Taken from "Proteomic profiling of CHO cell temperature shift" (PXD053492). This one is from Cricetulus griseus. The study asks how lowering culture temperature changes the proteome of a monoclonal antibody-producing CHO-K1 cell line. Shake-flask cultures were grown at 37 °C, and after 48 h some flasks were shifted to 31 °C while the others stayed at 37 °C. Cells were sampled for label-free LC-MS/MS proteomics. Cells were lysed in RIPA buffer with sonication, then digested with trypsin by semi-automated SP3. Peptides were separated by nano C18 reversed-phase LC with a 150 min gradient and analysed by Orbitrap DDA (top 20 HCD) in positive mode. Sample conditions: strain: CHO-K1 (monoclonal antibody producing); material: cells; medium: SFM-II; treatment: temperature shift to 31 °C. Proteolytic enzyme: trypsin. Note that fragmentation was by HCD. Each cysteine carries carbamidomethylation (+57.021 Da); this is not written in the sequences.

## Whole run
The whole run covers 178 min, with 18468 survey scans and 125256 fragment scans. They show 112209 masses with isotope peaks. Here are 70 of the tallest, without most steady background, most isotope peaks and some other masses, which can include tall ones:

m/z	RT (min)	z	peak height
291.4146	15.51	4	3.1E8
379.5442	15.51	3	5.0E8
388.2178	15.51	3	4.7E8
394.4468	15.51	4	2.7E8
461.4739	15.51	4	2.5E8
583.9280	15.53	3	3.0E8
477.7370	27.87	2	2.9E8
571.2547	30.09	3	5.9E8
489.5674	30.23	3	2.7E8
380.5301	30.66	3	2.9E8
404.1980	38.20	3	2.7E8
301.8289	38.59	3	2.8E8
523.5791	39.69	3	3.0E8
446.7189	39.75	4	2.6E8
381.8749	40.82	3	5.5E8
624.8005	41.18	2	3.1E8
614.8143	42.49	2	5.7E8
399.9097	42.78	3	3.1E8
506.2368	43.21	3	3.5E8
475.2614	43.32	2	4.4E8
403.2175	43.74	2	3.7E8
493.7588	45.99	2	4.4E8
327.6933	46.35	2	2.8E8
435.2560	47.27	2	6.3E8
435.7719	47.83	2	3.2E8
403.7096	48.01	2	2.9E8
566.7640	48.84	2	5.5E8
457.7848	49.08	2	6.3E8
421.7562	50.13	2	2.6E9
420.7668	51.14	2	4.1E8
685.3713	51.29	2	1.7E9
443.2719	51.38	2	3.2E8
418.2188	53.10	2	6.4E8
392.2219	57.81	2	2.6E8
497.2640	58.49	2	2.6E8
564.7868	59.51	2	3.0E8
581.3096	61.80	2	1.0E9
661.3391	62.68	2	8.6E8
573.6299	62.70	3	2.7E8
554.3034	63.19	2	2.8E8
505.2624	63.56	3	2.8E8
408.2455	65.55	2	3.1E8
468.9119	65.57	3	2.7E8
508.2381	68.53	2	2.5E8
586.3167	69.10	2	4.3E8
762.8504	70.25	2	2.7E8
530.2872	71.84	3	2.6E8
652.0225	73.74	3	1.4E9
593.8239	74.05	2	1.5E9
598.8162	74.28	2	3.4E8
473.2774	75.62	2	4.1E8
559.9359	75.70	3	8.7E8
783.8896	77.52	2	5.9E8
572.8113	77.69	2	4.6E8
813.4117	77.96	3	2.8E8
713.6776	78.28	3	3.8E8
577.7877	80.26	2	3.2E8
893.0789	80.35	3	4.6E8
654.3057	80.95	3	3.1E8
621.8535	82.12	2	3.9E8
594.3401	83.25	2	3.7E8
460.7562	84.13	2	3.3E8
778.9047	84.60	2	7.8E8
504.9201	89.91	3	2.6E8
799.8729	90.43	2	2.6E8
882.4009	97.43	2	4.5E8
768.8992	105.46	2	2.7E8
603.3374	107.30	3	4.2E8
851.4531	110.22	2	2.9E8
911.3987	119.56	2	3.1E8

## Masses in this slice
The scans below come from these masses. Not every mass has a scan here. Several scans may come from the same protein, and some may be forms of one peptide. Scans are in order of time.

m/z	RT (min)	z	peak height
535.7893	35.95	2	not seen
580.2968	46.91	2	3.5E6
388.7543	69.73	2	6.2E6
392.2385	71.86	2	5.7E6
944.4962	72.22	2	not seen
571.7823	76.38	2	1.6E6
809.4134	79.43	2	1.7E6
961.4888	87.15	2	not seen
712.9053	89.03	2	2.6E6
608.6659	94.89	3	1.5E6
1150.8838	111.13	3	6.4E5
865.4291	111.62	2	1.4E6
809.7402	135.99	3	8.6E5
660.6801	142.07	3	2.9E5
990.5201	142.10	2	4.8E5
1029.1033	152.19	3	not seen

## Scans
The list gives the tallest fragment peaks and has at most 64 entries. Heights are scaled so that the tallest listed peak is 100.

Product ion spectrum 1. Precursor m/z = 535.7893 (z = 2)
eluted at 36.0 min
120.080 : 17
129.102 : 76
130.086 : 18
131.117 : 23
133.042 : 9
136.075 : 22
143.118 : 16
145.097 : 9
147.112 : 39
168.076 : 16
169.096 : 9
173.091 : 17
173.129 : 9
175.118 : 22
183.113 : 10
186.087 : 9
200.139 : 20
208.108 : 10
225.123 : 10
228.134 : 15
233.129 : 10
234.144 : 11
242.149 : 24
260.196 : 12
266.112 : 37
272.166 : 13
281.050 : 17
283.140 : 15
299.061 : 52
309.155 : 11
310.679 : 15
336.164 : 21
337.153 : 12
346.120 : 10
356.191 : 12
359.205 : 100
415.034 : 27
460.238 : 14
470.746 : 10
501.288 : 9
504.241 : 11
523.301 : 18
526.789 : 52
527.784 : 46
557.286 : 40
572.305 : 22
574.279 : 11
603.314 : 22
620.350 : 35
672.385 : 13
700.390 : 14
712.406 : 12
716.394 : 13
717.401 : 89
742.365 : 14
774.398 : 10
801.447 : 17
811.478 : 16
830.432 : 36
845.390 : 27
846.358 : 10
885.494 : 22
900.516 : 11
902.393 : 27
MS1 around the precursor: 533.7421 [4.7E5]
Likeliest peptide: QGPAPPPGPPR
Est. probability: 99%
Runners-up: -
Annotated peaks: 359.21 (y7++); 717.40 (y7); 526.79 (precursor-H2O++); 266.11 (b3-NH3); 620.35 (y6); 175.12 (y1); 885.49 (y9); 336.16 (b4-H2O); 523.30 (y5); 168.08 (b2-H2O); 283.14 (b3); 310.68 (y6++); 337.15 (b4-NH3); 186.09 (b2)

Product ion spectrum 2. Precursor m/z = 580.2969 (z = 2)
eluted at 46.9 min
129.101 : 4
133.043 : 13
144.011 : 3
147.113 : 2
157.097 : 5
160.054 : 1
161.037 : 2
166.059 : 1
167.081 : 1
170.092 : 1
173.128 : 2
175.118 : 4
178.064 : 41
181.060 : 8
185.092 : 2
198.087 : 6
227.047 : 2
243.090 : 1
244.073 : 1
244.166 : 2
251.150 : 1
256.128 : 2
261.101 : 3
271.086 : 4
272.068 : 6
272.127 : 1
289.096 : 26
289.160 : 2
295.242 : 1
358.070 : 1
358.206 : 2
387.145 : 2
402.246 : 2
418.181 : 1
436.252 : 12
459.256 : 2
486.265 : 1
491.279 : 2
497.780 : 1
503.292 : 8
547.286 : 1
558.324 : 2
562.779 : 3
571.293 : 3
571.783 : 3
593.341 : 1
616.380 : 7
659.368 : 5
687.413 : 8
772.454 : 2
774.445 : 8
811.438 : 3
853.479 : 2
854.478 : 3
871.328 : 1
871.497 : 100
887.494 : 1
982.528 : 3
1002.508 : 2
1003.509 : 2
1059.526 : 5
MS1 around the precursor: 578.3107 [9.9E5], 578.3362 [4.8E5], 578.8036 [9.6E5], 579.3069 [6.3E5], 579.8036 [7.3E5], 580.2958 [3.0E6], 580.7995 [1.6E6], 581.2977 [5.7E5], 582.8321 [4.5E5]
Likeliest peptide: CQPSAITLNR
Est. probability: 99%
Runners-up: -
Annotated peaks: 871.50 (y8); 289.10 (b2); 133.04 (a1); 436.25 (y8++); 503.29 (y4); 774.45 (y7); 687.41 (y6); 616.38 (y5); 272.07 (b2-NH3); 157.10 (internal-PS-CO); 175.12 (y1); 271.09 (b2-H2O); 854.48 (y8-NH3); 982.53 (y9-NH3); 571.29 (precursor-H2O++); 571.78 (precursor-NH3++); 261.10 (a2); 853.48 (y8-H2O); 491.28 (y9-H2O++); 256.13 (internal-PSA); 402.25 (y3); 185.09 (internal-PS); 289.16 (y2); 167.08 (internal-PS-H2O); 486.27 (y4-NH3)

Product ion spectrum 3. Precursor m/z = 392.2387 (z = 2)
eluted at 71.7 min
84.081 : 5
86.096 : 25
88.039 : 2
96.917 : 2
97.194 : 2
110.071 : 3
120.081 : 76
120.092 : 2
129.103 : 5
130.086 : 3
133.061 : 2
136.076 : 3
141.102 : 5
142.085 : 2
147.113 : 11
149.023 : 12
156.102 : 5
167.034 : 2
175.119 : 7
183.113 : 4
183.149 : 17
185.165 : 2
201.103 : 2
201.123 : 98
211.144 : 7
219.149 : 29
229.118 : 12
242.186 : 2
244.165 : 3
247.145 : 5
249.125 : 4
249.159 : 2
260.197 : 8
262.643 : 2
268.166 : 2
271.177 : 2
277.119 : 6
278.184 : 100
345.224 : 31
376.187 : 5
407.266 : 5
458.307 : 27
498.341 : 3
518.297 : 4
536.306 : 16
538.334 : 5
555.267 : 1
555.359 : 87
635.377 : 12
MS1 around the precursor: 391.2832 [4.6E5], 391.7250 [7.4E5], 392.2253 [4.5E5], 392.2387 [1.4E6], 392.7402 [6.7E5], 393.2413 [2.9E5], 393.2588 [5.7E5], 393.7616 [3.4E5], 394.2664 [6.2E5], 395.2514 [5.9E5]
Likeliest peptide: DIPLGIR
Est. probability: 60%
Runners-up: -
Annotated peaks: 278.18 (y5++); 201.12 (a2); 555.36 (y5); 345.22 (y3); 458.31 (y4); 86.10 (Imm-L/I); 183.15 (internal-IP-CO); 229.12 (b2); 211.14 (internal-IP); 175.12 (y1); 538.33 (y5-NH3); 268.17 (internal-PLG); 88.04 (a1); 271.18 (y2-NH3)

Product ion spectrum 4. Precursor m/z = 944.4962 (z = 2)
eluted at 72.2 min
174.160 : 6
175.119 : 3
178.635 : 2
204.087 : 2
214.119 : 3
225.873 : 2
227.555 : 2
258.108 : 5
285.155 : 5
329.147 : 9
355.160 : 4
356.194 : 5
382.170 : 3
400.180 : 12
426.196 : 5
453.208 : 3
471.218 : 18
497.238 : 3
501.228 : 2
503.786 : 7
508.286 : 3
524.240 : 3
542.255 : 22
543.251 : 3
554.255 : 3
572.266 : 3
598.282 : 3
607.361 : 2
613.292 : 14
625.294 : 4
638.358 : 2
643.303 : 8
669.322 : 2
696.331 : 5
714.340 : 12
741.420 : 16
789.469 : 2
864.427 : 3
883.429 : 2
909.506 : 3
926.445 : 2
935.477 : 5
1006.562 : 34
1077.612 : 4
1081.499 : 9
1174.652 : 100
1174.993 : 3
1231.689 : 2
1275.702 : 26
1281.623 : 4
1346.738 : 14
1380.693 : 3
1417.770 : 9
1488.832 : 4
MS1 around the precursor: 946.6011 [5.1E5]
Likeliest peptide: DAAAAAAATPAPPAPPVSSVR
Est. probability: 99%
Runners-up: -
Annotated peaks: 1174.65 (y12); 1006.56 (y10); 1275.70 (y13); 542.26 (b7); 471.22 (b6); 741.42 (y7); 1346.74 (y14); 613.29 (b8); 714.34 (b9); 400.18 (b5); 329.15 (b4); 1417.77 (y15); 503.79 (y10++); 696.33 (b9-H2O); 285.16 (internal-AAAA); 258.11 (b3); 1077.61 (y11); 453.21 (b6-H2O); 175.12 (y1); 864.43 (b11-H2O); 214.12 (internal-AAA); 382.17 (b5-H2O); 524.24 (b7-H2O); 909.51 (y9); 638.36 (y13++)

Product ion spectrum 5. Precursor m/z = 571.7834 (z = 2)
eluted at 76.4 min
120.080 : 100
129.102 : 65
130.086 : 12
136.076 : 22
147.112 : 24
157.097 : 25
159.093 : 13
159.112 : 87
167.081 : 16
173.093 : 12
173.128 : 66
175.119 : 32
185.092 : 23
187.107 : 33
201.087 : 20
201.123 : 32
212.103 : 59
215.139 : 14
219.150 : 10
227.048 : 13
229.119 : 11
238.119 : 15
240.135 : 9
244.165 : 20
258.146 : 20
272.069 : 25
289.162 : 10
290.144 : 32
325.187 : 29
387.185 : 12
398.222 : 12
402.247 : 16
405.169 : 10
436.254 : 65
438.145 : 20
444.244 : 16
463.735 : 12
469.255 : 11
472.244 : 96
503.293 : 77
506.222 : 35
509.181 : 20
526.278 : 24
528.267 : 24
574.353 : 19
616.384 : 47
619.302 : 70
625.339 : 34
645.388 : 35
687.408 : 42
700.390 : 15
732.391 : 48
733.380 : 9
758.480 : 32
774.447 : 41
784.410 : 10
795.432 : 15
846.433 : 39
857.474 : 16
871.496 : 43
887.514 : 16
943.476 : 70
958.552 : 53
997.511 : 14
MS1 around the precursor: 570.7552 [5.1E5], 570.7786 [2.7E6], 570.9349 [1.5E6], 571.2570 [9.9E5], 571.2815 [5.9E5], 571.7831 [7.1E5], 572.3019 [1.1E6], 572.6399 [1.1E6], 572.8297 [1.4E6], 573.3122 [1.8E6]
Relative to scan 2, the neutral mass is about 17.03 Da lighter. Recurring here: that scan's y2, y3, y4, y5, y6, y7, y8 and y8++. Shifted by that mass: that scan's b2 to 272.07.
Likeliest peptide: CQ(-nh3)PSAITLNR
Est. probability: 90%
Runners-up: -
Annotated peaks: 503.29 (y4); 436.25 (y8++); 616.38 (y5); 871.50 (y8); 687.41 (y6); 774.45 (y7); 175.12 (y1); 272.07 (b2); 509.18 (b5-H2O); 438.15 (b4-H2O); 402.25 (y3); 289.16 (y2)

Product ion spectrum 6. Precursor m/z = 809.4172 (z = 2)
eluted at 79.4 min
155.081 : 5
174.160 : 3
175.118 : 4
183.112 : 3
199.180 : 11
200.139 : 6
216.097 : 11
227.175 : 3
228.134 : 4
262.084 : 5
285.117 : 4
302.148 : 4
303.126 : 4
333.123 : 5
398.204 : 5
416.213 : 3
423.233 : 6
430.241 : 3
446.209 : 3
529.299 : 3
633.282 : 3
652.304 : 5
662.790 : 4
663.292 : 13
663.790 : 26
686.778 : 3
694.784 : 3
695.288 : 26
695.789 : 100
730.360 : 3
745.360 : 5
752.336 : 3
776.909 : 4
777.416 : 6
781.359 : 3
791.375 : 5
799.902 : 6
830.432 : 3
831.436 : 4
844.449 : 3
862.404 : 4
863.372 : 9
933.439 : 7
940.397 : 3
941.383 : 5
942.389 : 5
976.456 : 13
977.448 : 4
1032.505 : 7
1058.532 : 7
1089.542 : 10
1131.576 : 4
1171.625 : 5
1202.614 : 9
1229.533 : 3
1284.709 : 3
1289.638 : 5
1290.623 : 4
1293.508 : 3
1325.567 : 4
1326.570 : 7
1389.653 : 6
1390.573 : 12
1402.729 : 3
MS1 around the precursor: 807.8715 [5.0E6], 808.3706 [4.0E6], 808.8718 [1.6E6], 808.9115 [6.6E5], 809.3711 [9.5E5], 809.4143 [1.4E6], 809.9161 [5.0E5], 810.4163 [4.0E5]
Likeliest peptide: TNSLLILTENENEK
Est. probability: 99%
Runners-up: -
Annotated peaks: 976.46 (y8); 216.10 (b2); 1089.54 (y9); 863.37 (y7); 1202.61 (y10); 398.20 (b4-H2O); 285.12 (b3-H2O); 303.13 (b3); 1402.73 (y12); 633.28 (y5); 529.30 (b5); 416.21 (b4)
Another precursor seems to contribute: TNLSAVVAAQSNWEK, charge 2, m/z 809.41; its peaks: 862.40 (y7); 933.44 (y8); 1032.51 (y9); 1131.58 (y10); 1289.64 (y12)

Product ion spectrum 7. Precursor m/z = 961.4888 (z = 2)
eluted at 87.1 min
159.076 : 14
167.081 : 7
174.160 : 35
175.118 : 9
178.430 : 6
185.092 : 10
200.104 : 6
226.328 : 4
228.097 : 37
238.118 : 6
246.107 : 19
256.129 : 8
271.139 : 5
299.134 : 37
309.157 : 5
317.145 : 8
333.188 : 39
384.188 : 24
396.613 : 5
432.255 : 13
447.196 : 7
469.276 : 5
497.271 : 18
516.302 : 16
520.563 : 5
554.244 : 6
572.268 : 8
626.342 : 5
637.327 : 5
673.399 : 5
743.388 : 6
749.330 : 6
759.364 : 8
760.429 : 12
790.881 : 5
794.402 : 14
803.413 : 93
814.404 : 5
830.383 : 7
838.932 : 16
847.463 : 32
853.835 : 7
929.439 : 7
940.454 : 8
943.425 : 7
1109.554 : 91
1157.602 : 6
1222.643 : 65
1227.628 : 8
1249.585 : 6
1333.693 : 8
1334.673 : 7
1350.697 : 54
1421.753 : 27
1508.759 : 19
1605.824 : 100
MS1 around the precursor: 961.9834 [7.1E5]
Likeliest peptide: SASAPSAQLFDSSQLVSAR
Est. probability: 90%
Runners-up: -
Annotated peaks: 1605.82 (y15); 803.41 (y15++); 1109.55 (y10); 1222.64 (y11); 1350.70 (y12); 333.19 (y3); 228.10 (b3-H2O); 299.13 (b4-H2O); 847.46 (y8); 1421.75 (y13); 384.19 (internal-PSAQ); 246.11 (b3); 1508.76 (y14); 497.27 (internal-PSAQL); 838.93 (y16++); 159.08 (b2); 794.40 (y15-H2O++); 432.26 (y4); 760.43 (y7); 185.09 (internal-PS); 175.12 (y1); 572.27 (b7); 317.15 (b4); 256.13 (internal-SAP); 167.08 (internal-PS-H2O); 238.12 (internal-SAP-H2O); 200.10 (internal-AQ); 673.40 (y6)

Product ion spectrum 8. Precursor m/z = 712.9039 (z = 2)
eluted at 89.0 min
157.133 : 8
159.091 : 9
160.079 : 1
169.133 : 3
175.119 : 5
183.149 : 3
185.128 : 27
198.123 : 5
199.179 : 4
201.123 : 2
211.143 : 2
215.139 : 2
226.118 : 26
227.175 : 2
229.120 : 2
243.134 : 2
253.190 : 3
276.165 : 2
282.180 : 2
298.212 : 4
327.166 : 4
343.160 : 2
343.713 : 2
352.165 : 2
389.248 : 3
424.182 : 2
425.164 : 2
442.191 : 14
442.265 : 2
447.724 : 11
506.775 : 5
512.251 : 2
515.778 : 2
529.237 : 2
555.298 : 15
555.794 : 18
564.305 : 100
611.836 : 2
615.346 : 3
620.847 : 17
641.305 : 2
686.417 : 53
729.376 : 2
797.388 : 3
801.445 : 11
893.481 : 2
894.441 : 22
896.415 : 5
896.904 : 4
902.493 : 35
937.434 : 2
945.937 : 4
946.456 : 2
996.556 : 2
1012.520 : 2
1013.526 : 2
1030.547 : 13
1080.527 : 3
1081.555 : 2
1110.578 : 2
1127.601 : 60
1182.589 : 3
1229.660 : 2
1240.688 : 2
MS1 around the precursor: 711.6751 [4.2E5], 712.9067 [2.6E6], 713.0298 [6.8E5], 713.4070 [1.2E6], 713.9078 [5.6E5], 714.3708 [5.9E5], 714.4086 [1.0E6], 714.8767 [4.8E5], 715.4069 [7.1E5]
Likeliest peptide: LALPQTDPSLLTR
Est. probability: 99%
Runners-up: -
Annotated peaks: 564.31 (y10++); 1127.60 (y10); 686.42 (y6); 902.49 (y8); 185.13 (b2); 226.12 (internal-PQ); 555.79 (y10-NH3++); 620.85 (y11++); 555.30 (y10-H2O++); 442.19 (internal-PQTD); 1030.55 (y9); 801.45 (y7); 157.13 (a2); 506.78 (y9-H2O++); 175.12 (y1); 198.12 (internal-PQ-CO); 298.21 (b3); 199.18 (internal-LL-CO); 327.17 (internal-PQT); 389.25 (y3); 183.15 (internal-LP-CO); 1013.53 (y9-NH3); 515.78 (y9++); 215.14 (internal-LT); 276.17 (y2); 343.71 (y6++); 211.14 (internal-LP); 1240.69 (y11); 1110.58 (y10-NH3); 227.18 (internal-LL); 282.18 (internal-ALP); 201.12 (internal-SL); 611.84 (y11-H2O++)

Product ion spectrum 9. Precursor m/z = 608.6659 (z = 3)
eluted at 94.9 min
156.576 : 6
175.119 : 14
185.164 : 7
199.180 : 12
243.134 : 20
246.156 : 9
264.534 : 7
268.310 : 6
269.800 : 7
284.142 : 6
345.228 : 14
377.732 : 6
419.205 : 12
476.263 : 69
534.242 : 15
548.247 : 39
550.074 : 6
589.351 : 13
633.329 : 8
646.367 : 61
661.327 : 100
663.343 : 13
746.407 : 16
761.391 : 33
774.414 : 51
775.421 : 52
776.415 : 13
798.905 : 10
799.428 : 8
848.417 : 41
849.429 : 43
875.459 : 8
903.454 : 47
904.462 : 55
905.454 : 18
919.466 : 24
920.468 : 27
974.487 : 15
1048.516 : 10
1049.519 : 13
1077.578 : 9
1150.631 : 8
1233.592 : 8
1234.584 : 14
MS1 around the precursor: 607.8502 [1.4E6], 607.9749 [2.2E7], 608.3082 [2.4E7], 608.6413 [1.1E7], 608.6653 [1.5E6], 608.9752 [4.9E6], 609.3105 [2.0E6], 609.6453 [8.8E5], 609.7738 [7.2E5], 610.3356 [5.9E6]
Likeliest peptide: no peptide assigned
Part of the spectrum fits: RFDEILEASDGIMVAR, charge 3, m/z 607.97; its peaks: 175.12 (y1); 246.16 (y2); 419.21 (b3); 476.26 (y4); 548.25 (b4); 589.35 (y5); 646.37 (y6); 661.33 (b5); 774.41 (b6); 903.45 (b7); 919.47 (y9); 1048.52 (y10)

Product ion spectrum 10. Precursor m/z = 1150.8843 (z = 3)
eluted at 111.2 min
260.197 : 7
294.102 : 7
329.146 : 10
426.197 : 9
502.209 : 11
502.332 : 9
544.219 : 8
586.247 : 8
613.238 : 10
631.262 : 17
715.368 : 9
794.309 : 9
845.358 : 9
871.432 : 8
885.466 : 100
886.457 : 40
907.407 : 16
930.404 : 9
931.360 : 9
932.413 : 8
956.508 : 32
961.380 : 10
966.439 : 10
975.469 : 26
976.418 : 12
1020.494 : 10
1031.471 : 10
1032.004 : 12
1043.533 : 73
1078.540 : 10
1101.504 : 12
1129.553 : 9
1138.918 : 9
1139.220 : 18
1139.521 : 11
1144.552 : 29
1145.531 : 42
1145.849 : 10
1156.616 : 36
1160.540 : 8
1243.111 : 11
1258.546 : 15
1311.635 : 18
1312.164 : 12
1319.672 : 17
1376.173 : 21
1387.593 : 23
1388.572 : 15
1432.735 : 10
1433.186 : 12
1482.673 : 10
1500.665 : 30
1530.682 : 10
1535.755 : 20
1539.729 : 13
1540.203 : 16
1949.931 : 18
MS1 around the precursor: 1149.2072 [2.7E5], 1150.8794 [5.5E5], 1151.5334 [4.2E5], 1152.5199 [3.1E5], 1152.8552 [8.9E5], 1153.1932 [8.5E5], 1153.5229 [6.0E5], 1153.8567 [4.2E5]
Likeliest peptide: no reliable match

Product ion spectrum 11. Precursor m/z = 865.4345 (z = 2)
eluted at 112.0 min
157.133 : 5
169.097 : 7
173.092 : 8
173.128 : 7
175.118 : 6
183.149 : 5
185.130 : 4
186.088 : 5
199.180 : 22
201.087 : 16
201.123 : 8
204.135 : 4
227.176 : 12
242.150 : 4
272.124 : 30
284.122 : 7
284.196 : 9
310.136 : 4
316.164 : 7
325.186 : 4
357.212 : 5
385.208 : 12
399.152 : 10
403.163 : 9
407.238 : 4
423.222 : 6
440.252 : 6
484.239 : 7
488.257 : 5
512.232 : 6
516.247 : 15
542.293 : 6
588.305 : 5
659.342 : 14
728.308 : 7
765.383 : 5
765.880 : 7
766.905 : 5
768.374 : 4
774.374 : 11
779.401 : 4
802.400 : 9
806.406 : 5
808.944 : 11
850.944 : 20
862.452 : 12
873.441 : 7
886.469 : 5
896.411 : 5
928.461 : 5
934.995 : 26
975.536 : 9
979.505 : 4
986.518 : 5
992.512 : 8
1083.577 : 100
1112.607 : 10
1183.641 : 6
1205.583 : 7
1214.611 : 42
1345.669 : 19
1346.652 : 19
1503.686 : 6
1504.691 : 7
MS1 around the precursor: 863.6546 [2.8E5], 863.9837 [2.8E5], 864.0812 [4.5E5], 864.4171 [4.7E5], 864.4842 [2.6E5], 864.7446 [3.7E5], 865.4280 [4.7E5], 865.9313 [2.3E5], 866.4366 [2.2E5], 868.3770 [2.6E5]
Likeliest peptide: AEALMMPLVDQLENR
Est. probability: 99%
Runners-up: -
Annotated peaks: 1083.58 (y9); 1214.61 (y10); 272.12 (b3); 1345.67 (y11); 201.09 (b2); 516.25 (b5); 659.34 (y5); 385.21 (b4); 774.37 (y6); 173.09 (a2); 765.88 (y13++ iso1); 873.44 (y7); 175.12 (y1); 542.29 (y9++); 986.52 (y8); 357.21 (a4); 157.13 (internal-AL-CO); 765.38 (y13++); 185.13 (internal-AL); 242.15 (internal-QL)

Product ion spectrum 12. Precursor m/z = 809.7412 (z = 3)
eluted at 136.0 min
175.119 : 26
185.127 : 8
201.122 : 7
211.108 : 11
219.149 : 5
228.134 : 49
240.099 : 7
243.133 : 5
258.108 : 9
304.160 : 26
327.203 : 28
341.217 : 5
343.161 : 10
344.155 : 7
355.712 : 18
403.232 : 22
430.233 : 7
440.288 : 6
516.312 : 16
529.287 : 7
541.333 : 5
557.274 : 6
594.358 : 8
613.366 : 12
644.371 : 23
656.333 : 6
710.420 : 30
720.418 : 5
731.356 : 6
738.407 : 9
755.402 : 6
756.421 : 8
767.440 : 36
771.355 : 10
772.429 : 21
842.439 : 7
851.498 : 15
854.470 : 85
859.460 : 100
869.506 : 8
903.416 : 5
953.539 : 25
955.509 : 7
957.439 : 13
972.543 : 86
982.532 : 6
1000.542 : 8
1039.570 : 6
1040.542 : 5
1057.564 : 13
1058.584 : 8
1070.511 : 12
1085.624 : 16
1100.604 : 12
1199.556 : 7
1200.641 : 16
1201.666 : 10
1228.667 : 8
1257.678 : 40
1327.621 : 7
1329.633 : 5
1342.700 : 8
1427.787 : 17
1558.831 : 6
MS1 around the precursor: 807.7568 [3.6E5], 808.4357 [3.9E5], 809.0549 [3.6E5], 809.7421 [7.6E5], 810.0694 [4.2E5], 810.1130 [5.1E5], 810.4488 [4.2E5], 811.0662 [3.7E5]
Likeliest peptide: ALEEAQEWLEQFVSGPPEVIR
Est. probability: 99%
Runners-up: -
Annotated peaks: 854.47 (y8); 767.44 (y7); 710.42 (y6); 175.12 (y1); 953.54 (y9); 355.71 (y6++); 516.31 (y4); 613.37 (y5); 1100.60 (y10); 1070.51 (b9); 771.36 (b7); 1228.67 (y11); 185.13 (b2); 1199.56 (b10); 1327.62 (b11); 557.27 (internal-QEWL)

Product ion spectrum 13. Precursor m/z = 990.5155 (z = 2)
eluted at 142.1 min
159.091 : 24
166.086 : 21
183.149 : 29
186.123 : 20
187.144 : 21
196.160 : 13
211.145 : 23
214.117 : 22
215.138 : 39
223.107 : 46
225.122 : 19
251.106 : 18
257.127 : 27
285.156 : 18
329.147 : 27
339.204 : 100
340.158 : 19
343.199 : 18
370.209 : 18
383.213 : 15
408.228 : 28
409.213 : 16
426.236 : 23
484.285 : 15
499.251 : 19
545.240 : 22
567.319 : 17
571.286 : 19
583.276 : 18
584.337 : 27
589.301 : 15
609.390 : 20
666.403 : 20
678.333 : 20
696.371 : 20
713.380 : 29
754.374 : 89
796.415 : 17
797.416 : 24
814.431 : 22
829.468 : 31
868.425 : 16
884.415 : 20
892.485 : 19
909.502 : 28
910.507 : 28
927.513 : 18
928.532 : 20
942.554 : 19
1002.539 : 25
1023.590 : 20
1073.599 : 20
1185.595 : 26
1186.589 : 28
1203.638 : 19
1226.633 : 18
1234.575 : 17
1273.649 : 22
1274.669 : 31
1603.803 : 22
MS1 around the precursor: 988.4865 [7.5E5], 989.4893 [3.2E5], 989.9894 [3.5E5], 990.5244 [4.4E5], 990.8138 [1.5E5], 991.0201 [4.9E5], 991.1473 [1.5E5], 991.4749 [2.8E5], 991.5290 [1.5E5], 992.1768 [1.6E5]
Likeliest peptide: TIQQLETLLGEPLQSYF
Est. probability: 99%
Runners-up: -
Annotated peaks: 339.20 (internal-PLQ); 754.37 (y6); 215.14 (b2); 713.38 (b6); 910.51 (b8-H2O iso1); 909.50 (b8-H2O); 584.34 (b5); 329.15 (y2); 426.24 (internal-PLQS); 814.43 (b7); 187.14 (a2); 166.09 (y1); 499.25 (internal-QQLE); 370.21 (internal-IQQ); 927.51 (b8); 343.20 (b3); 567.32 (b5-NH3); 796.42 (b7-H2O)

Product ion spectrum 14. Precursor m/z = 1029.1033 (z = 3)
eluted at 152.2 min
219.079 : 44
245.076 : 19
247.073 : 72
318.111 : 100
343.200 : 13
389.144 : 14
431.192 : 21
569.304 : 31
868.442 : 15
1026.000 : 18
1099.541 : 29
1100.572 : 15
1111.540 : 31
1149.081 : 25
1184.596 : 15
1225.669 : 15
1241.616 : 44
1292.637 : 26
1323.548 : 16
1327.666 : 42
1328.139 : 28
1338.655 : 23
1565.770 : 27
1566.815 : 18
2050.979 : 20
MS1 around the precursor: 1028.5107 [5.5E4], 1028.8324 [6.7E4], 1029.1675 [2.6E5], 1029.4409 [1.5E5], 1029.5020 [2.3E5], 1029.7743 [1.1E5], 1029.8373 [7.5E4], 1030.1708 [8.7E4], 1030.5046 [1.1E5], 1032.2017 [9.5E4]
Likeliest peptide: no confident match

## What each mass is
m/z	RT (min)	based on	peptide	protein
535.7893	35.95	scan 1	QGPAPPPGPPR	Cdc42bpb
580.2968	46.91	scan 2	CQPSAITLNR	Nploc4
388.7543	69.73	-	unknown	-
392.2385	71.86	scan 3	DIPLGIR (uncertain)	Nploc4, if the peptide is right
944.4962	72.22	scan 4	DAAAAAAATPAPPAPPVSSVR	Jmy
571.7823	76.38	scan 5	CQ(-nh3)PSAITLNR	Nploc4
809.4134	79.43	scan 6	TNSLLILTENENEK	Cdc42bpb
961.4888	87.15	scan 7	SASAPSAQLFDSSQLVSAR	Jmy
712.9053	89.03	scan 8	LALPQTDPSLLTR	Heatr1
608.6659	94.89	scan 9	unknown	-
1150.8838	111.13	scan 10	unknown	-
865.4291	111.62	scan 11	AEALMMPLVDQLENR	Heatr1
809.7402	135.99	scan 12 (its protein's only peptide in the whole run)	ALEEAQEWLEQFVSGPPEVIR	Echdc1 (rests on one peptide)
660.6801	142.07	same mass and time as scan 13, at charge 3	TIQQLETLLGEPLQSYF	Heatr1
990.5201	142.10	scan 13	TIQQLETLLGEPLQSYF	Heatr1
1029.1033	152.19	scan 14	unknown	-

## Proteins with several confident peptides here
- Scans 1 and 6: 2 peptides of Serine/threonine-protein kinase MRCK beta (Cdc42bpb, A0A9J7JRI3). These scans cover residues 1215-1228 and 1647-1657 of its 1739 residues.
- Scans 4 and 7: 2 peptides of LOW QUALITY PROTEIN: junction-mediating and -regulatory protein isoform X2 (Jmy, A0A9J7JGZ9). These scans cover residues 150-170 and 845-863 of its 979 residues.
- Scans 8, 11 and 13: 3 peptides of HEAT repeat-containing protein 1 (Heatr1, A0A8C2MP98). These scans cover residues 11-23, 2015-2029 and 2127-2143 of its 2143 residues.